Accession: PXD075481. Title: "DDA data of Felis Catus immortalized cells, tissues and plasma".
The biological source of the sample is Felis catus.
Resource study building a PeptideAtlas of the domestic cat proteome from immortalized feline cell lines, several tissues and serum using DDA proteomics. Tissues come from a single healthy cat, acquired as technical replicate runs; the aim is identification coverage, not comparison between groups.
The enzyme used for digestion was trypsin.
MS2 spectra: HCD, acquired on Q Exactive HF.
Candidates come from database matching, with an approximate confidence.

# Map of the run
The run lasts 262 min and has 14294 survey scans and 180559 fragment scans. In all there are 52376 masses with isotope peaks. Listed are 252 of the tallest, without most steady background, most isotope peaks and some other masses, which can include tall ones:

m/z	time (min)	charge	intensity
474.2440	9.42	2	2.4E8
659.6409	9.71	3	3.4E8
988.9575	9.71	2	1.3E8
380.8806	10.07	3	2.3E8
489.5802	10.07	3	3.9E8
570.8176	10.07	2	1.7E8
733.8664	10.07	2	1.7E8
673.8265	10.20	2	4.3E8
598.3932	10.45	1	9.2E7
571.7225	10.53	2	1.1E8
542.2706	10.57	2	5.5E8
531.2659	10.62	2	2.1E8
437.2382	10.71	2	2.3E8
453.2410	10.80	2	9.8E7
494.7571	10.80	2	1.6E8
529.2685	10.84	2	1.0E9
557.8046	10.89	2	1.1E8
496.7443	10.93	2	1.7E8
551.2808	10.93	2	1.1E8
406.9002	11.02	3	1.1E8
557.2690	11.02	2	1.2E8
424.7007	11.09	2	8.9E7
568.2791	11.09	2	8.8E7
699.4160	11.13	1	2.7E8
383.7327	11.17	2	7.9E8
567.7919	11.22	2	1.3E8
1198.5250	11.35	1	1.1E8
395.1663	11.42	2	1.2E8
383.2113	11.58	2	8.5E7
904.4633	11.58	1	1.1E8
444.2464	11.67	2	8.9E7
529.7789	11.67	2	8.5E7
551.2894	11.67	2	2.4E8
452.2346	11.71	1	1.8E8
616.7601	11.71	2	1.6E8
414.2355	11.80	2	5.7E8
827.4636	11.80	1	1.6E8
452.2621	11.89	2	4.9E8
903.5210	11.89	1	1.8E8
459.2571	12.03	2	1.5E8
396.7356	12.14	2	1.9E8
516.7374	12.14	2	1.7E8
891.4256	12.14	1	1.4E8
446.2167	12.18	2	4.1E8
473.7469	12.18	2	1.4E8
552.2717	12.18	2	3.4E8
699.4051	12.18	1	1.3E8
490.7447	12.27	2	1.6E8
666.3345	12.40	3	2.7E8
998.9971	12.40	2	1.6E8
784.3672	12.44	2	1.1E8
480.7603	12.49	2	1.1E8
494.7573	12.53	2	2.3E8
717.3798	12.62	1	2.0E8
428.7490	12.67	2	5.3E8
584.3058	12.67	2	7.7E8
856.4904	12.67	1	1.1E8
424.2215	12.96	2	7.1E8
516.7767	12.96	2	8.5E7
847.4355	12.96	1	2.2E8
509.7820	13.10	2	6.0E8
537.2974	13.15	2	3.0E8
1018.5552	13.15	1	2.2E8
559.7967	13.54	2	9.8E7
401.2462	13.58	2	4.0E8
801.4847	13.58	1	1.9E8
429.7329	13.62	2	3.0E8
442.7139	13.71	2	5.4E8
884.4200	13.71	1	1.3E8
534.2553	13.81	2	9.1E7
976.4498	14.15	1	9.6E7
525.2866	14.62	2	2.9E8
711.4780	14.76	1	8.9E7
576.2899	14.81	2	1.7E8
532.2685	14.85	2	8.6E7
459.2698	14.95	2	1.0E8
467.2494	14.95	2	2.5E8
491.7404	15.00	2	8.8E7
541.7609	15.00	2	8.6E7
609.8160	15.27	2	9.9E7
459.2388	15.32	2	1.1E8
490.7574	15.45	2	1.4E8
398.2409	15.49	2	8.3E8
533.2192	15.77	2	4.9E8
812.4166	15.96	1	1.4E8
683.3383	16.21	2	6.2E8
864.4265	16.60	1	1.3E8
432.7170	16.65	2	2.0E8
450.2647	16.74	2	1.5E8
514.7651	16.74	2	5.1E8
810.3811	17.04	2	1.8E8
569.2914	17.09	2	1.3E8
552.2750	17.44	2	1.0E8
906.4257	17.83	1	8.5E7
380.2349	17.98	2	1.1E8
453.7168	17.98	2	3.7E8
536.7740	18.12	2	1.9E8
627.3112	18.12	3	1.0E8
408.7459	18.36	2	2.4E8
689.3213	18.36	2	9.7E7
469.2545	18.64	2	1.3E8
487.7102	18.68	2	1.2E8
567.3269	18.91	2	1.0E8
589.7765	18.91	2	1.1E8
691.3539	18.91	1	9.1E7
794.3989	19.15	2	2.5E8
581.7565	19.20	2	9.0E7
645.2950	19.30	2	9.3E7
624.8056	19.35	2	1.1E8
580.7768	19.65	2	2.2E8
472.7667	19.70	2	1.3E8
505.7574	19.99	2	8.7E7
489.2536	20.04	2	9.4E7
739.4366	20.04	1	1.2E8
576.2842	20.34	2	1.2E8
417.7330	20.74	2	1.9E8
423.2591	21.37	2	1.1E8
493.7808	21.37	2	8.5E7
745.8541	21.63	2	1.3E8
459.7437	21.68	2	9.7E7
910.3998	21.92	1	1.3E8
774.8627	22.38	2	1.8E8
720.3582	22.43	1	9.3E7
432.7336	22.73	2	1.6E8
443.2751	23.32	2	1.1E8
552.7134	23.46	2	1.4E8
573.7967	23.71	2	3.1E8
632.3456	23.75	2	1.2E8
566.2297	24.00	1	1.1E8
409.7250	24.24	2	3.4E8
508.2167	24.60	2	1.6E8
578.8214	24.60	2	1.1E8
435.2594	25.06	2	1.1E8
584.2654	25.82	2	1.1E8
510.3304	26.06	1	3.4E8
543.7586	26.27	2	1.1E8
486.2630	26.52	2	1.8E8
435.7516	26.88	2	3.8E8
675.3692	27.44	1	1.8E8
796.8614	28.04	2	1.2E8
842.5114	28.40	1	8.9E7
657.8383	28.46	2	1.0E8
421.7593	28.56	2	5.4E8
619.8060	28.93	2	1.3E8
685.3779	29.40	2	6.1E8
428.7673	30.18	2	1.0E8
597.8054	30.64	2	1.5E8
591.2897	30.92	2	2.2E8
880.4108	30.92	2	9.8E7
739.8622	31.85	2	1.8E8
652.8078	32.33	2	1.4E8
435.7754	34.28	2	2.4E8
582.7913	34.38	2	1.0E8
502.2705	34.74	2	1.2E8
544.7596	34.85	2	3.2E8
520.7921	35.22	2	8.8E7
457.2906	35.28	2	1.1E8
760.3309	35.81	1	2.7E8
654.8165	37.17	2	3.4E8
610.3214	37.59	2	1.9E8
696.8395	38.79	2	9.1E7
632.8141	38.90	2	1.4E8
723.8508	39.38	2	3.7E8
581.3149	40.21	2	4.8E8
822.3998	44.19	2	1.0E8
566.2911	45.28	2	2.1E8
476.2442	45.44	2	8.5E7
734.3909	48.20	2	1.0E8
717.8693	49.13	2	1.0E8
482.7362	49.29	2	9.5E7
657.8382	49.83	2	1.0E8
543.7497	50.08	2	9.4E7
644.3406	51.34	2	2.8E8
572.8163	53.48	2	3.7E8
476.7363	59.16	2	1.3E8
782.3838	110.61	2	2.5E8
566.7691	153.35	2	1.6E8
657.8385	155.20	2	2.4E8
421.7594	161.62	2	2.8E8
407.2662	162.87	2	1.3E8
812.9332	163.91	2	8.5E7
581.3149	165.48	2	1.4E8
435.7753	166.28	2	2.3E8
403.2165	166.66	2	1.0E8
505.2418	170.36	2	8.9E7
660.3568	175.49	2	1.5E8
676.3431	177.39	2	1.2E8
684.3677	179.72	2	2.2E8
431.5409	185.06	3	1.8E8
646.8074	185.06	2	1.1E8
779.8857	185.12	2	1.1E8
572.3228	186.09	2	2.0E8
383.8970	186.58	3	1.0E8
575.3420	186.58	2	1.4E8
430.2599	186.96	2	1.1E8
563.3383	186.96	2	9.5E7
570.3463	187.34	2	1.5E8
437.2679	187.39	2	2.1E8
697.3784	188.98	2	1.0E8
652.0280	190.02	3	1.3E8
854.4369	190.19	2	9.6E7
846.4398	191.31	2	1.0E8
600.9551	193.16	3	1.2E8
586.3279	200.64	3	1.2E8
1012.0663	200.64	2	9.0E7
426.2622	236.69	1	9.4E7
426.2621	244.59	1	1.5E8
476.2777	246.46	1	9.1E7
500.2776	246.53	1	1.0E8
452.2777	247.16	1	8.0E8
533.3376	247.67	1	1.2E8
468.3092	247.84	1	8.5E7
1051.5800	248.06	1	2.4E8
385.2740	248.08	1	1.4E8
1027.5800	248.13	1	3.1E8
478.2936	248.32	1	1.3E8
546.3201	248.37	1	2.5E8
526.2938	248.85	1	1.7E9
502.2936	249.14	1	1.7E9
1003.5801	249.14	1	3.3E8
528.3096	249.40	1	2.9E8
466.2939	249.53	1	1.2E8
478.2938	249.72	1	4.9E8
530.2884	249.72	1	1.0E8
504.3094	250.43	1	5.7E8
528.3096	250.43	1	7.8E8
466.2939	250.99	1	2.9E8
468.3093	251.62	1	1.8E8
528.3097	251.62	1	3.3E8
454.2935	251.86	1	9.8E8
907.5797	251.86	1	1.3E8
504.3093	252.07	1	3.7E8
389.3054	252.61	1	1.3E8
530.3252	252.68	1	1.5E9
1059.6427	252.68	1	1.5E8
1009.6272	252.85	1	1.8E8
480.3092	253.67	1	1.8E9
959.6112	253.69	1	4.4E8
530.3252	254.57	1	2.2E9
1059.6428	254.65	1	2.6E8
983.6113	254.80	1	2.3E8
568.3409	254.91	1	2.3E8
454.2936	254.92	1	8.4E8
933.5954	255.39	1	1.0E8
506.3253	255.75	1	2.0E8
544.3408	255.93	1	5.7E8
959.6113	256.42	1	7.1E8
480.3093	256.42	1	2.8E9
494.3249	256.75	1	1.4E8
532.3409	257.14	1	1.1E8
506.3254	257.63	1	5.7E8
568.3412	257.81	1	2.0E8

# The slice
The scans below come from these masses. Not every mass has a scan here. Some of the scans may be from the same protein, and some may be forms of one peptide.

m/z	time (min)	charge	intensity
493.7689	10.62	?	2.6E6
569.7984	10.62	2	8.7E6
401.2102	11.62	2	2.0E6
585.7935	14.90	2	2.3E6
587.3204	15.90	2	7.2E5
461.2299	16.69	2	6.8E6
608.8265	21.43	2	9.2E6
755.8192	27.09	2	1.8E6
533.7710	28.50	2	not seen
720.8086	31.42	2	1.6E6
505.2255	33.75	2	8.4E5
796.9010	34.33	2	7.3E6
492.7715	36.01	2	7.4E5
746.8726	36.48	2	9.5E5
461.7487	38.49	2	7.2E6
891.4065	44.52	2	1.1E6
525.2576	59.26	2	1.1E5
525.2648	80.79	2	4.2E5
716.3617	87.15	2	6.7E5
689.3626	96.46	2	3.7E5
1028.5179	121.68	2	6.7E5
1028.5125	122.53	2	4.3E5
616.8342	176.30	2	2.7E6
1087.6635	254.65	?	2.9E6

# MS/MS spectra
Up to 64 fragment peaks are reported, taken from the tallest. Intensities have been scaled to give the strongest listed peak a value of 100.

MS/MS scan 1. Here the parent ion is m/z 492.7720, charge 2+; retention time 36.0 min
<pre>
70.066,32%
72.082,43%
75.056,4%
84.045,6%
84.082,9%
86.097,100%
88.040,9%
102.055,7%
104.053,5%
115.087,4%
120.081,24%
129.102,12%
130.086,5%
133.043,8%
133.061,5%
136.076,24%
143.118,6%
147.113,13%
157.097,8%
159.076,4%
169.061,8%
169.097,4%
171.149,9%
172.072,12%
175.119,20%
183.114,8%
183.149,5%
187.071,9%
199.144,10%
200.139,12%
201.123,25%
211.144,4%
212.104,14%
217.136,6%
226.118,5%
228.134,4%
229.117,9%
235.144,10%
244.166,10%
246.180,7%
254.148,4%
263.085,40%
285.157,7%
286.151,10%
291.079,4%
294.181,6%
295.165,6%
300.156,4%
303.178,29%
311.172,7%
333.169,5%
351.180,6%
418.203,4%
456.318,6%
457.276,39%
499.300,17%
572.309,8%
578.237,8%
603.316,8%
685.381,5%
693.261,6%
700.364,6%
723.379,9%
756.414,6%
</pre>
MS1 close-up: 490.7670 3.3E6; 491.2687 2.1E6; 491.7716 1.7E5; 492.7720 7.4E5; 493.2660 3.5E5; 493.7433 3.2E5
Putative IDs:
  EGLLDPNVK, fairly confident
From: Exonuclease domain-containing protein (ERI3, A0ABI7ZPC0)
Marked peaks: 70.066 is Imm-P | 72.082 is Imm-V | 84.045 is Imm-E-H2O | 84.082 is Imm-K-NH3 | 86.097 is Imm-L/I | 88.040 is Imm-D | 102.055 is a1 | 129.102 is y1-H2O | 130.086 is y1-NH3 | 147.113 is y1 | 159.076 is a2 | 169.061 is b2-H2O | 187.071 is b2 | 246.180 is y2 | 300.156 is b3 | 311.172 is internal PNV | 457.276 is y4 | 572.309 is y5 | 685.381 is y6

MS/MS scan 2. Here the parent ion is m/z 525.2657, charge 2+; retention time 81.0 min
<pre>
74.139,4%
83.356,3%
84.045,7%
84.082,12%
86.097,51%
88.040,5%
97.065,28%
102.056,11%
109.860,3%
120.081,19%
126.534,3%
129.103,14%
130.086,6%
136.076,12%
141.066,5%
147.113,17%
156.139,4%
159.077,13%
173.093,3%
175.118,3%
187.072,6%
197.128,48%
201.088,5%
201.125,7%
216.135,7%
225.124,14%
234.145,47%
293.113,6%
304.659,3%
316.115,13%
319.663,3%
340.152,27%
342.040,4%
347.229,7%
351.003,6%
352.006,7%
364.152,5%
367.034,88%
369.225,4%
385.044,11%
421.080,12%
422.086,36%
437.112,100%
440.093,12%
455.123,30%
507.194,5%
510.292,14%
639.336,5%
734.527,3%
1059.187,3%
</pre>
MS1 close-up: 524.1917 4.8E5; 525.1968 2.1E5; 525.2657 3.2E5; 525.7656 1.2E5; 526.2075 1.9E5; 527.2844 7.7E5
Putative IDs:
  [-17.0265]-QLDAEYISK, confident
From: LIM zinc-binding domain-containing protein (ELAPOR2, A0ABI7ZGI5)
Marked peaks: 84.045 is a1 | 84.082 is Imm-K-NH3 | 86.097 is Imm-L/I | 88.040 is Imm-D | 102.056 is Imm-E | 129.103 is y1-H2O | 130.086 is y1-NH3 | 136.076 is Imm-Y | 147.113 is y1 | 197.128 is a2 | 216.135 is y2-H2O | 225.124 is b2 | 234.145 is y2 | 316.115 is internal DAE | 340.152 is b3 | 347.229 is y3 | 364.152 is internal AEY | 510.292 is y4 | 639.336 is y5

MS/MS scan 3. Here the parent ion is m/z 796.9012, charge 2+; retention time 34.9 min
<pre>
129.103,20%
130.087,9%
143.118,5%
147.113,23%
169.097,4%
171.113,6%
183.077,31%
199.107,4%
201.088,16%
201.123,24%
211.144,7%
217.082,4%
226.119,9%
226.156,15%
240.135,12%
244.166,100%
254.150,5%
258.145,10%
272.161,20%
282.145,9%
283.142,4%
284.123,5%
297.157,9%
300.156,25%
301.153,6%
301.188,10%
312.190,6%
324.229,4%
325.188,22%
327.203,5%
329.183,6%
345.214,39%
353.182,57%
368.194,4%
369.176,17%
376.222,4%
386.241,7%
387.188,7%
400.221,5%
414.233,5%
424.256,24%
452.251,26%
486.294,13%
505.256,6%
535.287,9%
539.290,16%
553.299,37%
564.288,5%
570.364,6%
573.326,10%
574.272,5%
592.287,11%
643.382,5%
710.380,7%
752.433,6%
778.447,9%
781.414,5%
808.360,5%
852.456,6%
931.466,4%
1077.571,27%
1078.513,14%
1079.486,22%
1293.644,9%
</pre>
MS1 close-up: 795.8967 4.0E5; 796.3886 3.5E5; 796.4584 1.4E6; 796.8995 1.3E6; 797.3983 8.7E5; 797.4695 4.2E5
Putative IDs:
  [+42.0106]-SAVSEPQAAHSPLEK, confident
From: a variant or close relative of LIM zinc-binding domain-containing protein (ELAPOR2, A0ABI7ZGI5)
Marked peaks: 129.103 is y1-H2O | 130.087 is y1-NH3 | 147.113 is y1 | 183.077 is b2-H2O | 201.088 is b2 | 258.145 is y2-H2O | 272.161 is a3 | 282.145 is b3-H2O | 297.157 is internal PQA | 300.156 is b3 | 368.194 is internal PQAA | 369.176 is b4-H2O | 387.188 is b4 | 486.294 is y4 | 505.256 is internal PQAAH | 539.290 is y10++ | 573.326 is y5 | 592.287 is internal PQAAHS | 710.380 is y6 | 781.414 is y7 | 852.456 is y8 | 1077.571 is y10 | 1293.644 is y12

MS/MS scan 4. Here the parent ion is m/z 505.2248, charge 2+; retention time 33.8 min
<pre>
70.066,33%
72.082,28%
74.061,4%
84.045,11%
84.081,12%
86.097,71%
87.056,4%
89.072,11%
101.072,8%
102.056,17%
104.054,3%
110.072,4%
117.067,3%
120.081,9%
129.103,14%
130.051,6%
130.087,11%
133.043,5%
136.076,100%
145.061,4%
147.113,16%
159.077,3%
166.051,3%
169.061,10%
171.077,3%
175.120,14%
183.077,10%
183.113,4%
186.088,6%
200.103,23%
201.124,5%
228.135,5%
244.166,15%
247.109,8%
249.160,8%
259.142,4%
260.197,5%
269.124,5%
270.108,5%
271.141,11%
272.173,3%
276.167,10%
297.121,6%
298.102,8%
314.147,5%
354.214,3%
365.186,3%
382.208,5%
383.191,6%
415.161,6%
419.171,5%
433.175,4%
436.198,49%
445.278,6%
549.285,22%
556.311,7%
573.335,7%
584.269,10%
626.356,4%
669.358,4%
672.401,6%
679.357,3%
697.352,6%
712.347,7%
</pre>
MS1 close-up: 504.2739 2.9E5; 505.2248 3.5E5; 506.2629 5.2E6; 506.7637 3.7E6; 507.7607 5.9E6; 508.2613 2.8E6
Putative IDs:
  [-17.0265]-QGEYIC[+57.0215]TR, confident
From: LIM zinc-binding domain-containing protein (ELAPOR2, A0ABI7ZGI5)
Marked peaks: 74.061 is Imm-T | 84.045 is a1 | 86.097 is Imm-L/I | 101.072 is Imm-Q | 102.056 is Imm-E | 133.043 is Imm-C(cam) | 136.076 is Imm-Y | 169.061 is b2 | 175.120 is y1 | 259.142 is y2-NH3 | 270.108 is a3 | 276.167 is y2 | 298.102 is b3 | 419.171 is y3-NH3 | 436.198 is y3 | 549.285 is y4 | 712.347 is y5

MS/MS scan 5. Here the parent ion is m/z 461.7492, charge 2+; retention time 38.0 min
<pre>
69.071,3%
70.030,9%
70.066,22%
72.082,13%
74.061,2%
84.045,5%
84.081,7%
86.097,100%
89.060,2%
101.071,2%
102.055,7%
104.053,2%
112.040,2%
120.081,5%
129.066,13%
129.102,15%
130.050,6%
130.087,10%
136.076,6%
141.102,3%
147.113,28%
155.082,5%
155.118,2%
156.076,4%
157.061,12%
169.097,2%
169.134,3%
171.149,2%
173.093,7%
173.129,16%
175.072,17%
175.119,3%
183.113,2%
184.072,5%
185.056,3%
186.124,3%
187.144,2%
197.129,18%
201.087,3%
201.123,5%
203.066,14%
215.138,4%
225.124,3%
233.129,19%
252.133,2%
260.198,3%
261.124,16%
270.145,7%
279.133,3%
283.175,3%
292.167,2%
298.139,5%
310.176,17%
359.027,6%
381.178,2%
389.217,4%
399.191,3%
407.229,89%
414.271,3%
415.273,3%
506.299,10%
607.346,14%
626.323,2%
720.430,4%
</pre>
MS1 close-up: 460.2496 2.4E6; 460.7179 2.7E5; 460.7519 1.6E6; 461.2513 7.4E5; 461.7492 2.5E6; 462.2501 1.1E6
Putative IDs:
  N[+0.9840]SITVPYK, confident
From: Purine rich element binding protein A (PURA, A0ABI7ZWW8)
Marked peaks: 70.066 is Imm-P | 72.082 is Imm-V | 74.061 is Imm-T | 84.081 is Imm-K-NH3 | 86.097 is Imm-L/I | 129.102 is y1-H2O | 130.087 is y1-NH3 | 136.076 is Imm-Y | 147.113 is y1 | 169.134 is internal VP-CO | 173.129 is internal SI-CO | 175.072 is a2 | 183.113 is internal SI-H2O | 185.056 is b2-H2O | 187.144 is internal IT-CO | 197.129 is internal VP | 201.123 is internal SI | 203.066 is b2 | 215.138 is internal IT | 233.129 is internal PY-CO | 261.124 is internal PY | 292.167 is y2-H2O | 298.139 is b3-H2O | 310.176 is y2 | 389.217 is y3-H2O | 399.191 is b4-H2O | 407.229 is y3 | 506.299 is y4 | 607.346 is y5 | 720.430 is y6

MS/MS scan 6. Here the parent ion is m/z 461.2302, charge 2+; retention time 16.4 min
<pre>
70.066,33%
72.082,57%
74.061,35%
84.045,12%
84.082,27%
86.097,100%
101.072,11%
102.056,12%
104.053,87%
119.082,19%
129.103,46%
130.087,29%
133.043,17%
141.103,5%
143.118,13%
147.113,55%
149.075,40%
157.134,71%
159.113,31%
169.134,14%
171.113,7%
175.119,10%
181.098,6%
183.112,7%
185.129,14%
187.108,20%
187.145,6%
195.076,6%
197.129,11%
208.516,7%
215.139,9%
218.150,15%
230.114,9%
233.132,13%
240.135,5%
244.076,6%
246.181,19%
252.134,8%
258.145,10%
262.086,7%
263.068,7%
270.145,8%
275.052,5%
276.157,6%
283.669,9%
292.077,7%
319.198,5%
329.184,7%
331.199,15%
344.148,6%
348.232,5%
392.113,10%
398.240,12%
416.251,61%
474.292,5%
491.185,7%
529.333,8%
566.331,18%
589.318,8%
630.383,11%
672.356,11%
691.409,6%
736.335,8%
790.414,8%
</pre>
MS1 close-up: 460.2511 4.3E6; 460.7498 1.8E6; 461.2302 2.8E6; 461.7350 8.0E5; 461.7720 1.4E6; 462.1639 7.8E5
Putative IDs:
  MC[+57.0215]TLPTAK, confident
From: NADP-dependent oxidoreductase domain-containing protein (A0ABI7XRY6)
Marked peaks: 70.066 is Imm-P | 74.061 is Imm-T | 84.082 is Imm-K-NH3 | 86.097 is Imm-L/I | 104.053 is Imm-M | 129.103 is y1-H2O | 130.087 is y1-NH3 | 133.043 is Imm-C(cam) | 147.113 is y1 | 218.150 is y2 | 252.134 is internal PTA-H2O | 270.145 is internal PTA | 292.077 is b2 | 319.198 is y3 | 398.240 is y4-H2O | 416.251 is y4 | 529.333 is y5 | 630.383 is y6 | 790.414 is y7

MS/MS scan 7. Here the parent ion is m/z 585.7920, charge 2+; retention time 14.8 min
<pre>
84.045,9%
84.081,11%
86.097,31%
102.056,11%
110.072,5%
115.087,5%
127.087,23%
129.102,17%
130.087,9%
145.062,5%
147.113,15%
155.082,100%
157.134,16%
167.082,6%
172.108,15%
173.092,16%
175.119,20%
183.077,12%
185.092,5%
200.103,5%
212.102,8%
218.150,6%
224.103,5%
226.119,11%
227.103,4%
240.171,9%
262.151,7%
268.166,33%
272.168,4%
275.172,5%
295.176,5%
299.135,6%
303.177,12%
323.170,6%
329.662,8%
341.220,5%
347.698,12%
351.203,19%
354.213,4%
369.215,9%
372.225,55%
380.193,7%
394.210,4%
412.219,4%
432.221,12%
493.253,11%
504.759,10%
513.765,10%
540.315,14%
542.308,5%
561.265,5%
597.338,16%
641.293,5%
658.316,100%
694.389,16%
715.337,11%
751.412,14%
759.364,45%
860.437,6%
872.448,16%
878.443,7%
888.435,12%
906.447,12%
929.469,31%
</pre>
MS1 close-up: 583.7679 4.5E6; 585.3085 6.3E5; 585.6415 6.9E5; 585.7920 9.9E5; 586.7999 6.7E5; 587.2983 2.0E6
Putative IDs:
  GSPGLTPEEGAR, confident
From: Tubulin--tyrosine ligase-like protein 12 SET-like domain-containing protein (TTLL12, A0ABI7ZRJ5)
Marked peaks: 84.045 is Imm-E-H2O | 86.097 is Imm-L/I | 102.056 is Imm-E | 145.062 is b2 | 175.119 is y1 | 224.103 is b3-H2O | 268.166 is internal PGL | 299.135 is b4 | 303.177 is y3 | 329.662 is y6++ | 369.215 is internal PGLT | 394.210 is b5-H2O | 412.219 is b5 | 432.221 is y4 | 504.759 is y10-H2O++ | 513.765 is y10++ | 561.265 is y5 | 641.293 is y6-NH3 | 658.316 is y6 | 759.364 is y7 | 872.448 is y8 | 929.469 is y9
Likely co-fragmented peptide: EAGPRPPGSGPGPGPAPGAK, charge 3, m/z 585.31; its peaks: 147.113 is y1 | 218.150 is y2 | 275.172 is y3 | 372.225 is y4 | 540.315 is y6 | 597.338 is y7 | 694.389 is y8 | 751.412 is y9 | 906.447 is b10

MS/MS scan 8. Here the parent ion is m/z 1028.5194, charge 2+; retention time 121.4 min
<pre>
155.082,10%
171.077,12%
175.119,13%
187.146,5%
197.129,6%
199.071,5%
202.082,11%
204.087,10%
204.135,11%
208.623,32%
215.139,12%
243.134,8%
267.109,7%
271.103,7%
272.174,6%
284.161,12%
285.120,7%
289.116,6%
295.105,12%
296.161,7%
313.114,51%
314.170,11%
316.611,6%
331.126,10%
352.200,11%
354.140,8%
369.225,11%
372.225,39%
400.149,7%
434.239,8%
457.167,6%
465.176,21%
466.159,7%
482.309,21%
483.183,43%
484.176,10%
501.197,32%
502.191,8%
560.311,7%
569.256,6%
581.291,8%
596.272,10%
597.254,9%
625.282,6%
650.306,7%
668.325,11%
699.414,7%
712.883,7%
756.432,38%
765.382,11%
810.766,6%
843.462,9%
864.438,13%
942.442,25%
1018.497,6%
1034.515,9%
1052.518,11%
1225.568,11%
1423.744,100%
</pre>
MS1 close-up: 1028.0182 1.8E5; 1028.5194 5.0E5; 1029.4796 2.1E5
Putative IDs:
  ESNSTIPGPSLESPVSTPAGK picked at isotope +1, fairly confident
From: CN hydrolase domain-containing protein (NIT1, A0ABI7YBL3)
Marked peaks: 199.071 is b2-H2O | 204.135 is y2 | 271.103 is internal SNS-H2O | 284.161 is internal SPV | 289.116 is internal SNS | 313.114 is b3-H2O | 331.126 is b3 | 372.225 is y4 | 400.149 is b4-H2O | 501.197 is b5-H2O | 560.311 is y6 | 756.432 is y8 | 843.462 is y9 | 1423.744 is y15

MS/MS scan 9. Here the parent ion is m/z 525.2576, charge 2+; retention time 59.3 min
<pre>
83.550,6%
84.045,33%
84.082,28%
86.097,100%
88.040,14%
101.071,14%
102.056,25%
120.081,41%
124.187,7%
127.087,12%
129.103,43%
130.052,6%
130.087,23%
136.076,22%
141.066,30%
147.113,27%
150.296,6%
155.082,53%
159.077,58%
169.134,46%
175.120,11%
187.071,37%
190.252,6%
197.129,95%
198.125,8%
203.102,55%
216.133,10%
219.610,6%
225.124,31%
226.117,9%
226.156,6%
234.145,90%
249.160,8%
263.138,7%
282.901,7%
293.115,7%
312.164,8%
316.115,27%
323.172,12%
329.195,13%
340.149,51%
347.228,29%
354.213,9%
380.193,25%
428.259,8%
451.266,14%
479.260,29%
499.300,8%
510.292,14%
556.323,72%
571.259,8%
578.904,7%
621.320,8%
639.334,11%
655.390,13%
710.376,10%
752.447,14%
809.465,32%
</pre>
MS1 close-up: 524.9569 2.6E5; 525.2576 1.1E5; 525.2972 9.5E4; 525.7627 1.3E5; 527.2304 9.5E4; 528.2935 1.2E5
The same precursor as scan 2, but 22 min earlier. Shared peaks include that scan's b2, b3, y1, y2, y3, y4 and y5.
Putative IDs:
  [-17.0265]-QLDAEYISK, confident
From: LIM zinc-binding domain-containing protein (ELAPOR2, A0ABI7ZGI5)
Marked peaks: 84.045 is a1 | 84.082 is Imm-K-NH3 | 86.097 is Imm-L/I | 88.040 is Imm-D | 101.071 is Imm-Q | 102.056 is Imm-E | 129.103 is y1-H2O | 130.087 is y1-NH3 | 136.076 is Imm-Y | 147.113 is y1 | 197.129 is a2 | 216.133 is y2-H2O | 225.124 is b2 | 234.145 is y2 | 316.115 is internal DAE | 340.149 is b3 | 347.228 is y3 | 510.292 is y4 | 621.320 is y5-H2O | 639.334 is y5 | 710.376 is y6

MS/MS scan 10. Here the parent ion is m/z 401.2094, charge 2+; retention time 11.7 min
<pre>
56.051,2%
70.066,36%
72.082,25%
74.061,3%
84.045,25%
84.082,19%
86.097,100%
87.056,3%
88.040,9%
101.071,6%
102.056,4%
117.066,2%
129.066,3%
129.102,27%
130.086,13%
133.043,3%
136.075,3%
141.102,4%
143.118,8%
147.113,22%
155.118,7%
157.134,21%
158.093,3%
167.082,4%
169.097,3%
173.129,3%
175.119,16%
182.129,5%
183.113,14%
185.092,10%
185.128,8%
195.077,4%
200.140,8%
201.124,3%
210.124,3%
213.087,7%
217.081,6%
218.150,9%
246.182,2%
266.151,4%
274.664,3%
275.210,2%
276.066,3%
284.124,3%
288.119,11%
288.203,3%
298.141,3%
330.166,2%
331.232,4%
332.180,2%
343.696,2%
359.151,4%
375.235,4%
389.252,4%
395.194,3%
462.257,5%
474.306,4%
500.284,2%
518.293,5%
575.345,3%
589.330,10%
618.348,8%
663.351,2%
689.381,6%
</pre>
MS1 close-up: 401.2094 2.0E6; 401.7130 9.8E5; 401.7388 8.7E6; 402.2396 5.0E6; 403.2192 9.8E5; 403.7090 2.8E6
Putative IDs:
  DPAETLR, confident
From: CN hydrolase domain-containing protein (NIT1, A0ABI7YBL3)
Marked peaks: 70.066 is Imm-P | 74.061 is Imm-T | 84.045 is Imm-E-H2O | 86.097 is Imm-L/I | 88.040 is a1 | 102.056 is Imm-E | 158.093 is y1-NH3 | 175.119 is y1 | 185.092 is a2 | 195.077 is b2-H2O | 213.087 is b2 | 284.124 is b3 | 288.203 is y2 | 298.141 is internal PAE | 343.696 is y6++ | 389.252 is y3 | 500.284 is y4-H2O | 518.293 is y4 | 589.330 is y5

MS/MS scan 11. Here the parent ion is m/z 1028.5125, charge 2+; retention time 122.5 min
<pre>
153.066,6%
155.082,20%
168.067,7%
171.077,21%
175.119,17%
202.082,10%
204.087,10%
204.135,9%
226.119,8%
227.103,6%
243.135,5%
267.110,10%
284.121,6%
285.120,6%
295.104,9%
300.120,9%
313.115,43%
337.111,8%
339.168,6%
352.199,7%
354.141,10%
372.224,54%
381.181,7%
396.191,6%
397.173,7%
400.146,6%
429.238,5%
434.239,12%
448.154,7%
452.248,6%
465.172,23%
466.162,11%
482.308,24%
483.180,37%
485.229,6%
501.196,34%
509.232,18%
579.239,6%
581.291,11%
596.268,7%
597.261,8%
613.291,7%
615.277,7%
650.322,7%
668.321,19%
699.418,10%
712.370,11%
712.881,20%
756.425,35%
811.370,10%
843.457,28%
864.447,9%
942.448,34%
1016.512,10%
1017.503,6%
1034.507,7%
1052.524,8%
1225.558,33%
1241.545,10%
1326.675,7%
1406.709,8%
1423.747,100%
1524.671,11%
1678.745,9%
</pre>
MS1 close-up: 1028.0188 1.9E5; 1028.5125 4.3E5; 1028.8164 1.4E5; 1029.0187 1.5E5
Putative IDs:
  ESNSTIPGPSLESPVSTPAGK picked at isotope +1, fairly confident
From: CN hydrolase domain-containing protein (NIT1, A0ABI7YBL3)
Marked peaks: 204.135 is y2 | 226.119 is internal PAG | 313.115 is b3-H2O | 339.168 is internal PGPS | 372.224 is y4 | 400.146 is b4-H2O | 452.248 is internal PGPSL | 501.196 is b5-H2O | 581.291 is internal PGPSLE | 712.370 is y15++ | 756.425 is y8 | 843.457 is y9 | 1406.709 is y15-NH3 | 1423.747 is y15

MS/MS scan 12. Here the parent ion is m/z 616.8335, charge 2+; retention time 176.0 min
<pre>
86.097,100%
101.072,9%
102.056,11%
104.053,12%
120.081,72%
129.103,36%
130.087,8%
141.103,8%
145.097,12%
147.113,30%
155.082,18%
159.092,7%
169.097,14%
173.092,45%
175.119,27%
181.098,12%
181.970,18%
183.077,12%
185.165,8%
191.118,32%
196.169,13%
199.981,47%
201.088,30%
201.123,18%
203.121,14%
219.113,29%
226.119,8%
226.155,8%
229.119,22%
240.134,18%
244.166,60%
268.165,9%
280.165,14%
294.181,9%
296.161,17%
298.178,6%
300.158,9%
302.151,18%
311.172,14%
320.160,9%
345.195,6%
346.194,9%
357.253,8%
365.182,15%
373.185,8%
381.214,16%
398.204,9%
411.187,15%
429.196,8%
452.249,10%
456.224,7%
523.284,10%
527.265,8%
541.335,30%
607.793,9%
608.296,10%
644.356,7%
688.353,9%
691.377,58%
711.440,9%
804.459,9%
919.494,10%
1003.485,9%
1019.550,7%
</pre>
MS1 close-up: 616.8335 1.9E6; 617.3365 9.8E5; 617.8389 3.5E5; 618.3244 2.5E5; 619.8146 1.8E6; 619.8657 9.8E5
Putative IDs:
  EALDLPAAASFK, confident
From: Bifunctional purine biosynthesis protein ATIC (ATIC, A0ABI7ZRX7)
Marked peaks: 86.097 is Imm-L/I | 102.056 is a1 | 120.081 is Imm-F | 129.103 is y1-H2O | 130.087 is y1-NH3 | 141.103 is internal PA-CO | 147.113 is y1 | 169.097 is internal PA | 173.092 is a2 | 183.077 is b2-H2O | 201.088 is b2 | 201.123 is internal LD-CO | 229.119 is internal LD | 240.134 is internal PAA | 294.181 is y2 | 296.161 is b3-H2O | 300.158 is internal ALD | 311.172 is internal PAAA | 346.194 is y7++ | 381.214 is y3 | 398.204 is internal PAAAS | 411.187 is b4-H2O | 429.196 is b4 | 452.249 is y4 | 523.284 is y5 | 691.377 is y7 | 804.459 is y8 | 919.494 is y9

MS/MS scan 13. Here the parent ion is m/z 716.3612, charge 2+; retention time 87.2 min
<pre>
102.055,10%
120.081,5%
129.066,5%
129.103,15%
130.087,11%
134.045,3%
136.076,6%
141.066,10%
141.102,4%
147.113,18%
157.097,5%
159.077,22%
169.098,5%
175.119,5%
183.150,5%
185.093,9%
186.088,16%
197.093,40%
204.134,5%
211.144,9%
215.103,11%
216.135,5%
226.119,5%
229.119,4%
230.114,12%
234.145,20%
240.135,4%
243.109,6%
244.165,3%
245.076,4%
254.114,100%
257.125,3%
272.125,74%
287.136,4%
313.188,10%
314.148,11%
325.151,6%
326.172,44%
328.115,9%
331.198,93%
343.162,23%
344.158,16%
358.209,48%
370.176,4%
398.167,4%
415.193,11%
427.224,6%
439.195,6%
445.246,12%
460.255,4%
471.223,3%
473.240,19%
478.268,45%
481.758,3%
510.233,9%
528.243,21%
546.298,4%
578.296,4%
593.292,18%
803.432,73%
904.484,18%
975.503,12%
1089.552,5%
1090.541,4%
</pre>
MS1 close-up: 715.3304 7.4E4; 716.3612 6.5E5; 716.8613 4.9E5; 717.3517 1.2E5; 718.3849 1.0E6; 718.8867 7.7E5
Putative IDs:
  [+42.0106]-ATGANATPLDFPSK, confident
From: Splicing factor 1 (SF1, A0ABI8AQL0)
Marked peaks: 120.081 is Imm-F | 129.066 is internal GA | 129.103 is y1-H2O | 130.087 is y1-NH3 | 141.066 is internal TG-H2O | 147.113 is y1 | 157.097 is internal PS-CO | 159.077 is internal TG | 183.150 is internal PL-CO | 185.093 is internal PS | 186.088 is internal AN | 197.093 is b2-H2O | 211.144 is internal PL | 215.103 is b2 | 216.135 is y2-H2O | 229.119 is internal LD | 230.114 is internal TGA | 234.145 is y2 | 243.109 is internal GAN | 254.114 is b3-H2O | 257.125 is internal ANA | 272.125 is b3 | 287.136 is internal NAT | 313.188 is y3-H2O | 314.148 is internal GANA | 325.151 is b4-H2O | 326.172 is internal PLD | 331.198 is y3 | 343.162 is b4 | 344.158 is internal TGAN | 439.195 is b5-H2O | 460.255 is y4-H2O | 473.240 is internal PLDF | 478.268 is y4 | 510.233 is b6-H2O | 528.243 is b6 | 593.292 is y5 | 803.432 is y7 | 904.484 is y8 | 1089.552 is y10

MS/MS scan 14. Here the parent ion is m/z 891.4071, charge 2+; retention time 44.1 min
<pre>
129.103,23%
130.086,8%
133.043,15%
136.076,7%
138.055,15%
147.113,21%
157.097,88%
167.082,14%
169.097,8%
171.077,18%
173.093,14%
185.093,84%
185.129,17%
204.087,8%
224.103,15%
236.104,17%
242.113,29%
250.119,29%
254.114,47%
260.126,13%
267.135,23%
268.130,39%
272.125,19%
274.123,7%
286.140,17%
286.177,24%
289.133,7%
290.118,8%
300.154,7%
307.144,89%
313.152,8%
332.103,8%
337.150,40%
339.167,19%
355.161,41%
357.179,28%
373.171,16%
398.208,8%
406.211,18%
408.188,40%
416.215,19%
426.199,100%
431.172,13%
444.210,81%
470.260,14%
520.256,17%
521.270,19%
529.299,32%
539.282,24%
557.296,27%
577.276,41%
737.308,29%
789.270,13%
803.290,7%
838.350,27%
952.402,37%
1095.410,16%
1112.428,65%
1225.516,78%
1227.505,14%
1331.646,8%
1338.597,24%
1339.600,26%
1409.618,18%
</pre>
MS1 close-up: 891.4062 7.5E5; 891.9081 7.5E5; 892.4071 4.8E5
Putative IDs:
  SPSTAILC[+57.0215]NTC[+57.0215]GNVC[+57.0215]K, confident
From: LIM zinc-binding domain-containing protein (ELAPOR2, A0ABI7ZGI5)
Marked peaks: 129.103 is y1-H2O | 130.086 is y1-NH3 | 133.043 is Imm-C(cam) | 147.113 is y1 | 157.097 is a2 | 167.082 is b2-H2O | 173.093 is internal TA | 185.093 is b2 | 185.129 is internal AI | 242.113 is internal STA-H2O | 254.114 is b3-H2O | 260.126 is internal STA | 268.130 is internal PST-H2O | 272.125 is b3 | 274.123 is internal LC[+57.0215] | 286.140 is internal PST | 286.177 is internal TAI | 289.133 is y2-H2O | 290.118 is y2-NH3 | 307.144 is y2 | 332.103 is internal C[+57.0215]GN | 355.161 is b4-H2O | 357.179 is internal PSTA | 373.171 is b4 | 406.211 is y3 | 416.215 is a5 | 426.199 is b5-H2O | 431.172 is internal C[+57.0215]GNV | 444.210 is b5 | 470.260 is internal PSTAI | 520.256 is y4 | 529.299 is a6 | 539.282 is b6-H2O | 557.296 is b6 | 577.276 is y5 | 737.308 is y6 | 838.350 is y7 | 952.402 is y8 | 1095.410 is y9-NH3 | 1112.428 is y9 | 1225.516 is y10 | 1338.597 is y11 | 1339.600 is y11 M+1

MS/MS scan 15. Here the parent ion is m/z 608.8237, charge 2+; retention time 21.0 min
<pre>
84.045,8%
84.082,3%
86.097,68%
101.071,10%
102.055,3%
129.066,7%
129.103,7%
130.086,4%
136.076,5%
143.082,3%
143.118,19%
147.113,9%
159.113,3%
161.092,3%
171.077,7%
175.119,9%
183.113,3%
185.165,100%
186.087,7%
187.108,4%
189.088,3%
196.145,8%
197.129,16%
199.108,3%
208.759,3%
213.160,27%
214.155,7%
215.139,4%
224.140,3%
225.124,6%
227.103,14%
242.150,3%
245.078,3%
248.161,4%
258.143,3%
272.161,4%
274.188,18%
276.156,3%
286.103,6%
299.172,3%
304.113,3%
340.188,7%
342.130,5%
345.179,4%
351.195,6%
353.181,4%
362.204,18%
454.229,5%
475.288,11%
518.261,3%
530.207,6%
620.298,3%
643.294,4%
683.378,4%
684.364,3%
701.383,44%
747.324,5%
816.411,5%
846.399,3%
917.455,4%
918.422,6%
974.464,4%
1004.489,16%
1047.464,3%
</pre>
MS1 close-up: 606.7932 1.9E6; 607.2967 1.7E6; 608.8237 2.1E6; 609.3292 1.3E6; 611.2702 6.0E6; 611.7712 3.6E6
Putative IDs:
  LVSTDPEINTK, confident
From: Nuclear migration protein nudC (NUDC, A0ABI8A7A7)
Marked peaks: 84.045 is Imm-E-H2O | 84.082 is Imm-K-NH3 | 86.097 is Imm-L/I | 102.055 is Imm-E | 129.103 is y1-H2O | 130.086 is y1-NH3 | 147.113 is y1 | 159.113 is internal VS-CO | 161.092 is internal ST-CO | 171.077 is internal ST-H2O | 185.165 is a2 | 187.108 is internal VS | 189.088 is internal ST | 199.108 is internal PE-CO | 213.160 is b2 | 227.103 is internal PE | 248.161 is y2 | 286.103 is internal STD-H2O | 304.113 is internal STD | 340.188 is internal PEI | 342.130 is internal DPE | 345.179 is y3-NH3 | 351.195 is y6++ | 362.204 is y3 | 454.229 is internal PEIN | 475.288 is y4 | 683.378 is y6-H2O | 684.364 is y6-NH3 | 701.383 is y6 | 816.411 is y7 | 917.455 is y8 | 1004.489 is y9

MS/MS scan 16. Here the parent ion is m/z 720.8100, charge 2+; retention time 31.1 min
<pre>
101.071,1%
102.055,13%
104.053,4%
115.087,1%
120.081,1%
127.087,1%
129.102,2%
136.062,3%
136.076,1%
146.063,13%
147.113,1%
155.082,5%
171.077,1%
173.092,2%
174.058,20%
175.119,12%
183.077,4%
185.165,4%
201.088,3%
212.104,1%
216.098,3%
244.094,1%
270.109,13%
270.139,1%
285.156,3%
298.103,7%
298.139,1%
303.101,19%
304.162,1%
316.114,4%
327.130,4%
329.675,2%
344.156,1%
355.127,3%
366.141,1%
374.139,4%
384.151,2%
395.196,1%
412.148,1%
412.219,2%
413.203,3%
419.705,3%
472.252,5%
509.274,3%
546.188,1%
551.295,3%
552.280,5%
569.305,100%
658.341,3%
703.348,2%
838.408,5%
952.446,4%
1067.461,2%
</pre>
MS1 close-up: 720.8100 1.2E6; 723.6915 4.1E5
Putative IDs:
  [+42.0106]-MEADGGPGDPPAER, confident
From: Tubulin--tyrosine ligase-like protein 12 SET-like domain-containing protein (TTLL12, A0ABI7ZRJ5)
Marked peaks: 102.055 is Imm-E | 104.053 is Imm-M | 127.087 is internal GP-CO | 146.063 is a1 | 155.082 is internal GP | 173.092 is internal EA-CO | 174.058 is b1 | 175.119 is y1 | 183.077 is internal EA-H2O | 201.088 is internal EA | 212.104 is internal GGP | 244.094 is internal ADG | 270.109 is internal PGD | 298.103 is internal EAD-H2O | 298.139 is internal PAE | 303.101 is b2 | 304.162 is y2 | 316.114 is internal EAD | 327.130 is internal DGGP | 374.139 is b3 | 395.196 is internal PPAE | 419.705 is y8++ | 472.252 is y4 | 546.188 is b5 | 551.295 is y5-H2O | 552.280 is y5-NH3 | 569.305 is y5 | 838.408 is y8 | 952.446 is y10

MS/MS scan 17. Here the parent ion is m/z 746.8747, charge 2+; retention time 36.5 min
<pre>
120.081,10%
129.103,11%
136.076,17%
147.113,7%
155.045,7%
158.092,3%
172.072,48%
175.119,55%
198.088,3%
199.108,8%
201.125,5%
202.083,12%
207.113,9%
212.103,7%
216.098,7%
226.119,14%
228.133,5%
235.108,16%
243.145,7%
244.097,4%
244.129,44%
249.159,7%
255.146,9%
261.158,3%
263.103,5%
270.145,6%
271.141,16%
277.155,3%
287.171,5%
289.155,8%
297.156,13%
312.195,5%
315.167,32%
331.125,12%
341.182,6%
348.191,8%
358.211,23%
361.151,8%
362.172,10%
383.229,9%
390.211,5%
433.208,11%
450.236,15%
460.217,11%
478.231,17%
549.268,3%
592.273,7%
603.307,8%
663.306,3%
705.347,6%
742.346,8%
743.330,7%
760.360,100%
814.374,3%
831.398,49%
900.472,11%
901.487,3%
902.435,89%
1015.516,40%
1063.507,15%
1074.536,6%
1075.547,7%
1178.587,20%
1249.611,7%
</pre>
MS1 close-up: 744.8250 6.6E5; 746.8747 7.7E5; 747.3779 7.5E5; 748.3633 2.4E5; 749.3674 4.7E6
Putative IDs:
  SGVAYIAAPSGSAADR, confident
From: Bifunctional purine biosynthesis protein ATIC (ATIC, A0ABI7ZRX7)
Marked peaks: 136.076 is Imm-Y | 158.092 is y1-NH3 | 175.119 is y1 | 198.088 is internal GSA-H2O | 207.113 is internal AY-CO | 216.098 is internal GSA | 226.119 is b3-H2O | 228.133 is internal GVA | 235.108 is internal AY | 244.129 is b3 | 249.159 is internal YI-CO | 277.155 is internal YI | 287.171 is a4 | 297.156 is b4-H2O | 315.167 is b4 | 348.191 is internal AYI | 450.236 is a5 | 460.217 is b5-H2O | 478.231 is b5 | 663.306 is y7 | 742.346 is y8-H2O | 743.330 is y8-NH3 | 760.360 is y8 | 814.374 is y9-NH3 | 831.398 is y9 | 902.435 is y10 | 1015.516 is y11 | 1178.587 is y12 | 1249.611 is y13
Likely co-fragmented peptide: GNVFSSPTVSGTPNK, charge 2, m/z 746.37; its peaks: 147.113 is y1 | 172.072 is b2 | 261.158 is y2 | 271.141 is b3 | 358.211 is y3 | 592.273 is b6 | 603.307 is y6

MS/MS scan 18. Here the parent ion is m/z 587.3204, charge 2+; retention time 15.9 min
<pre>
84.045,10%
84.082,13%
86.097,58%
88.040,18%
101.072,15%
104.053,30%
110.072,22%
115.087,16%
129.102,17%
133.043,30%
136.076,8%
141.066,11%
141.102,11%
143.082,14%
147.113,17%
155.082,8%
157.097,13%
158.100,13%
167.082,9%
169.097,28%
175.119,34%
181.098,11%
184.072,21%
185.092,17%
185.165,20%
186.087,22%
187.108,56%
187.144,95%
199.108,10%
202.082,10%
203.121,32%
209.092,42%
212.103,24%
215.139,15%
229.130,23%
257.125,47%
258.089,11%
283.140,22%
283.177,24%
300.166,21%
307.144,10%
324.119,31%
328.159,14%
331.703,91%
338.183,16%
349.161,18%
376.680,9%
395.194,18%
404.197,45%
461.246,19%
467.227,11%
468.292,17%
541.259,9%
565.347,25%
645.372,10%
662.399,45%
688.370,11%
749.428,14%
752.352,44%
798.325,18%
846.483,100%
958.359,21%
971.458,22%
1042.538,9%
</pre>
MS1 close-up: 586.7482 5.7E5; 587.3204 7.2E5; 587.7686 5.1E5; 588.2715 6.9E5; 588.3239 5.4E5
Putative IDs:
  AAGGAPSPPPPVR, confident
From: Rab-GAP TBC domain-containing protein (TBC1D10B, A0ABI8A9K8)
Marked peaks: 115.087 is a2 | 143.082 is b2 | 175.119 is y1 | 186.087 is internal AGG | 229.130 is a4 | 257.125 is b4 | 283.140 is internal GGAP | 300.166 is a5 | 328.159 is b5 | 331.703 is y6++ | 468.292 is y4 | 565.347 is y5 | 645.372 is y6-NH3 | 662.399 is y6 | 749.428 is y7 | 846.483 is y8

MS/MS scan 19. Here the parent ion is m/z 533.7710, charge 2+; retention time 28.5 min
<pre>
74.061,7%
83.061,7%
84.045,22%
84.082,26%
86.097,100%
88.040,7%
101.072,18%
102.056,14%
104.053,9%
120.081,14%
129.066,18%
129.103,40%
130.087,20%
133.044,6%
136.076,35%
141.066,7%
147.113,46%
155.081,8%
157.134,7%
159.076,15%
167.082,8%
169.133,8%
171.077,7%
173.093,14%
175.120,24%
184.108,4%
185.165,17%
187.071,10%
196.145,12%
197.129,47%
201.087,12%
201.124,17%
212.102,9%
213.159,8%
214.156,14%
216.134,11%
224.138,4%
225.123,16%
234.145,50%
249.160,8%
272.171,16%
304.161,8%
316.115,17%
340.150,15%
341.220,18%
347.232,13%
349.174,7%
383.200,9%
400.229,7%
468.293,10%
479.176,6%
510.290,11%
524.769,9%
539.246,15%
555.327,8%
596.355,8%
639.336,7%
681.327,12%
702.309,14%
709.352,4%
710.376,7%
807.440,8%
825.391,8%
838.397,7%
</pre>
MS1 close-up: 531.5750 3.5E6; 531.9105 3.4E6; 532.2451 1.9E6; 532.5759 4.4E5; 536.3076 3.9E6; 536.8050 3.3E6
Compared with scan 2, the neutral mass is about 17.01 Da heavier. Recurring here: scan 2's y1, y2, y3, y4 and y5.
Putative IDs:
  QLDAEYISK, confident
From: LIM zinc-binding domain-containing protein (ELAPOR2, A0ABI7ZGI5)
Marked peaks: 84.045 is Imm-E-H2O | 84.082 is Imm-K-NH3 | 86.097 is Imm-L/I | 88.040 is Imm-D | 101.072 is a1 | 102.056 is Imm-E | 129.103 is y1-H2O | 130.087 is y1-NH3 | 136.076 is Imm-Y | 147.113 is y1 | 159.076 is internal DA-CO | 173.093 is internal AE-CO | 187.071 is internal DA | 201.087 is internal AE | 201.124 is internal IS | 214.156 is a2 | 216.134 is y2-H2O | 224.138 is b2-H2O | 225.123 is b2-NH3 | 234.145 is y2 | 316.115 is internal DAE | 340.150 is b3-NH3 | 347.232 is y3 | 479.176 is internal DAEY | 510.290 is y4 | 524.769 is prec-H2O++ | 539.246 is b5-H2O | 639.336 is y5 | 702.309 is b6-H2O | 710.376 is y6 | 825.391 is y7

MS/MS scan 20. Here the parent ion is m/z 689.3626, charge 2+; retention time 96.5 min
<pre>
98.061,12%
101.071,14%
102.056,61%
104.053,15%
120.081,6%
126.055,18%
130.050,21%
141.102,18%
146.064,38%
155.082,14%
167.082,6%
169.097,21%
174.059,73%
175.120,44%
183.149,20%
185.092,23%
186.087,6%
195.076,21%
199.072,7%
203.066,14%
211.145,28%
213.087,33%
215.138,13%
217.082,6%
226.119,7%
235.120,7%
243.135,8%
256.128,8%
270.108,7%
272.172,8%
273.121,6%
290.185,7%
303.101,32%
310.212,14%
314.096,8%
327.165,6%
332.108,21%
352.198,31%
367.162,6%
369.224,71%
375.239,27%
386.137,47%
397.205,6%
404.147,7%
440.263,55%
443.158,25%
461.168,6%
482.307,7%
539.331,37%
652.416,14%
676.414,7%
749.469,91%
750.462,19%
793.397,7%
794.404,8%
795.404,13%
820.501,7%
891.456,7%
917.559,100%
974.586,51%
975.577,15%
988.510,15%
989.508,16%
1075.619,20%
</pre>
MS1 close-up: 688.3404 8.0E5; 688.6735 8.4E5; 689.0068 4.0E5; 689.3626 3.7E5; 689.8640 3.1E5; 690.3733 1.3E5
Putative IDs:
  [+42.0106]-METGPAPLVAPPR, confident
From: Rab-GAP TBC domain-containing protein (TBC1D10B, A0ABI8A9K8)
Marked peaks: 102.056 is Imm-E | 104.053 is Imm-M | 141.102 is internal PA-CO | 146.064 is a1 | 155.082 is internal GP | 169.097 is internal PA | 174.059 is b1 | 175.120 is y1 | 183.149 is internal PL-CO | 211.145 is internal PL | 226.119 is internal GPA | 256.128 is internal TGP | 272.172 is y2 | 303.101 is b2 | 310.212 is internal PLV | 327.165 is internal TGPA | 352.198 is y3-NH3 | 369.224 is y3 | 375.239 is y7++ | 386.137 is b3-H2O | 404.147 is b3 | 440.263 is y4 | 443.158 is b4-H2O | 461.168 is b4 | 539.331 is y5 | 652.416 is y6 | 749.469 is y7 | 820.501 is y8 | 917.559 is y9 | 974.586 is y10 | 1075.619 is y11

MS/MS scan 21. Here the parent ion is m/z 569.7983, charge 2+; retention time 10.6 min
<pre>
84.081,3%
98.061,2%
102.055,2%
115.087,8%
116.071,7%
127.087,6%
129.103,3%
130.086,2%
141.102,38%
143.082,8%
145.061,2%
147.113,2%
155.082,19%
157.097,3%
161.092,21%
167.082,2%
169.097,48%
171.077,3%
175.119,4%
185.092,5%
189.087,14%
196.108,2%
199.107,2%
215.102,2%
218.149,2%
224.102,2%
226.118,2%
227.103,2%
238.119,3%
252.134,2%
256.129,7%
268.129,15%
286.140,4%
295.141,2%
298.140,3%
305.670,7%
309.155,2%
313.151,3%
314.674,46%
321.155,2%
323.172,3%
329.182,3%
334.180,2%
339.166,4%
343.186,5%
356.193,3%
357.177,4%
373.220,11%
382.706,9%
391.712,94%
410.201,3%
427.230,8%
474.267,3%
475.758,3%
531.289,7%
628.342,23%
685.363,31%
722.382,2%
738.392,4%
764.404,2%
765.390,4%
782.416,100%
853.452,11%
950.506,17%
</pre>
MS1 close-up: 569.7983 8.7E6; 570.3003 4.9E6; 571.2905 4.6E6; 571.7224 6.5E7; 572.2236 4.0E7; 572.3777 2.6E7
Putative IDs:
  TSPAPGPGTPTR, confident
From: Rab-GAP TBC domain-containing protein (TBC1D10B, A0ABI8A9K8)
Marked peaks: 127.087 is internal PG-CO | 141.102 is internal PA-CO | 155.082 is internal PG | 157.097 is internal SP-CO | 161.092 is a2 | 167.082 is internal SP-H2O | 169.097 is internal PA | 171.077 is b2-H2O | 175.119 is y1 | 185.092 is internal SP | 189.087 is b2 | 199.107 is internal TP | 226.118 is internal APG | 238.119 is internal SPA-H2O | 252.134 is internal PGP | 256.129 is internal SPA | 268.129 is b3-H2O | 286.140 is b3 | 305.670 is y6-H2O++ | 309.155 is internal PGPG | 313.151 is internal GPGT | 314.674 is y6++ | 323.172 is internal PAPG | 329.182 is a4 | 334.180 is y7-H2O++ | 339.166 is b4-H2O | 343.186 is y7++ | 356.193 is y3-NH3 | 357.177 is b4 | 373.220 is y3 | 382.706 is y8-H2O++ | 391.712 is y8++ | 410.201 is internal PGPGT | 427.230 is y9++ | 474.267 is y4 | 475.758 is y10++ | 531.289 is y5 | 628.342 is y6 | 685.363 is y7 | 764.404 is y8-H2O | 765.390 is y8-NH3 | 782.416 is y8 | 853.452 is y9 | 950.506 is y10

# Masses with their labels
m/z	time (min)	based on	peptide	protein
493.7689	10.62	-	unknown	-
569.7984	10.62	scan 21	TSPAPGPGTPTR	TBC1D10B
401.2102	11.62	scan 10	DPAETLR	NIT1
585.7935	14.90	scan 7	GSPGLTPEEGAR	TTLL12
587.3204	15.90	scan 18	AAGGAPSPPPPVR	TBC1D10B
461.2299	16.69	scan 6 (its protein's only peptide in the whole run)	MC[+57.0215]TLPTAK	NADP-dependent oxidoreductase domain-containing protein (A0ABI7XRY6) (rests on one peptide)
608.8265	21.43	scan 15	LVSTDPEINTK	NUDC
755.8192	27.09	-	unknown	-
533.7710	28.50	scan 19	QLDAEYISK	ELAPOR2
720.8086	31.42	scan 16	[+42.0106]-MEADGGPGDPPAER	TTLL12
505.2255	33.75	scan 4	[-17.0265]-QGEYIC[+57.0215]TR	ELAPOR2
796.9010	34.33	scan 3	[+42.0106]-SAVSEPQAAHSPLEK	a variant or close relative of ELAPOR2
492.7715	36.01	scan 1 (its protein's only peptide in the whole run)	EGLLDPNVK	ERI3 (rests on one peptide)
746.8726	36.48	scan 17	SGVAYIAAPSGSAADR	ATIC
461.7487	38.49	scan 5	N[+0.9840]SITVPYK	PURA
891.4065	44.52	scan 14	SPSTAILC[+57.0215]NTC[+57.0215]GNVC[+57.0215]K	ELAPOR2
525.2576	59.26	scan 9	[-17.0265]-QLDAEYISK	ELAPOR2
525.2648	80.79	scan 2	[-17.0265]-QLDAEYISK	ELAPOR2
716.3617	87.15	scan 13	[+42.0106]-ATGANATPLDFPSK	SF1
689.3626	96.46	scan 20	[+42.0106]-METGPAPLVAPPR	TBC1D10B
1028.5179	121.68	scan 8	ESNSTIPGPSLESPVSTPAGK picked at isotope +1	NIT1
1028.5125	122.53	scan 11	ESNSTIPGPSLESPVSTPAGK picked at isotope +1	NIT1
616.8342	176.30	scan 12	EALDLPAAASFK	ATIC
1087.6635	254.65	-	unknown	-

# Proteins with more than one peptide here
- Scans 2, 3, 4, 9, 14 and 19: 4 peptides of LIM zinc-binding domain-containing protein (ELAPOR2, A0ABI7ZGI5) or of its close relatives.
- Scans 7 and 16: 2 peptides of Tubulin--tyrosine ligase-like protein 12 SET-like domain-containing protein (TTLL12, A0ABI7ZRJ5). These scans cover residues 1-26 of its 645 residues.
- Scans 8, 10 and 11: 2 peptides of CN hydrolase domain-containing protein (NIT1, A0ABI7YBL3). These scans cover residues 95-101 and 178-198 of its 328 residues.
- Scans 12 and 17: 2 peptides of Bifunctional purine biosynthesis protein ATIC (ATIC, A0ABI7ZRX7). These scans cover residues 255-266 and 554-569 of its 592 residues.
- Scans 18, 20 and 21: 3 peptides of Rab-GAP TBC domain-containing protein (TBC1D10B, A0ABI8A9K8). These scans cover residues 1-13, 132-143 and 663-675 of its 863 residues.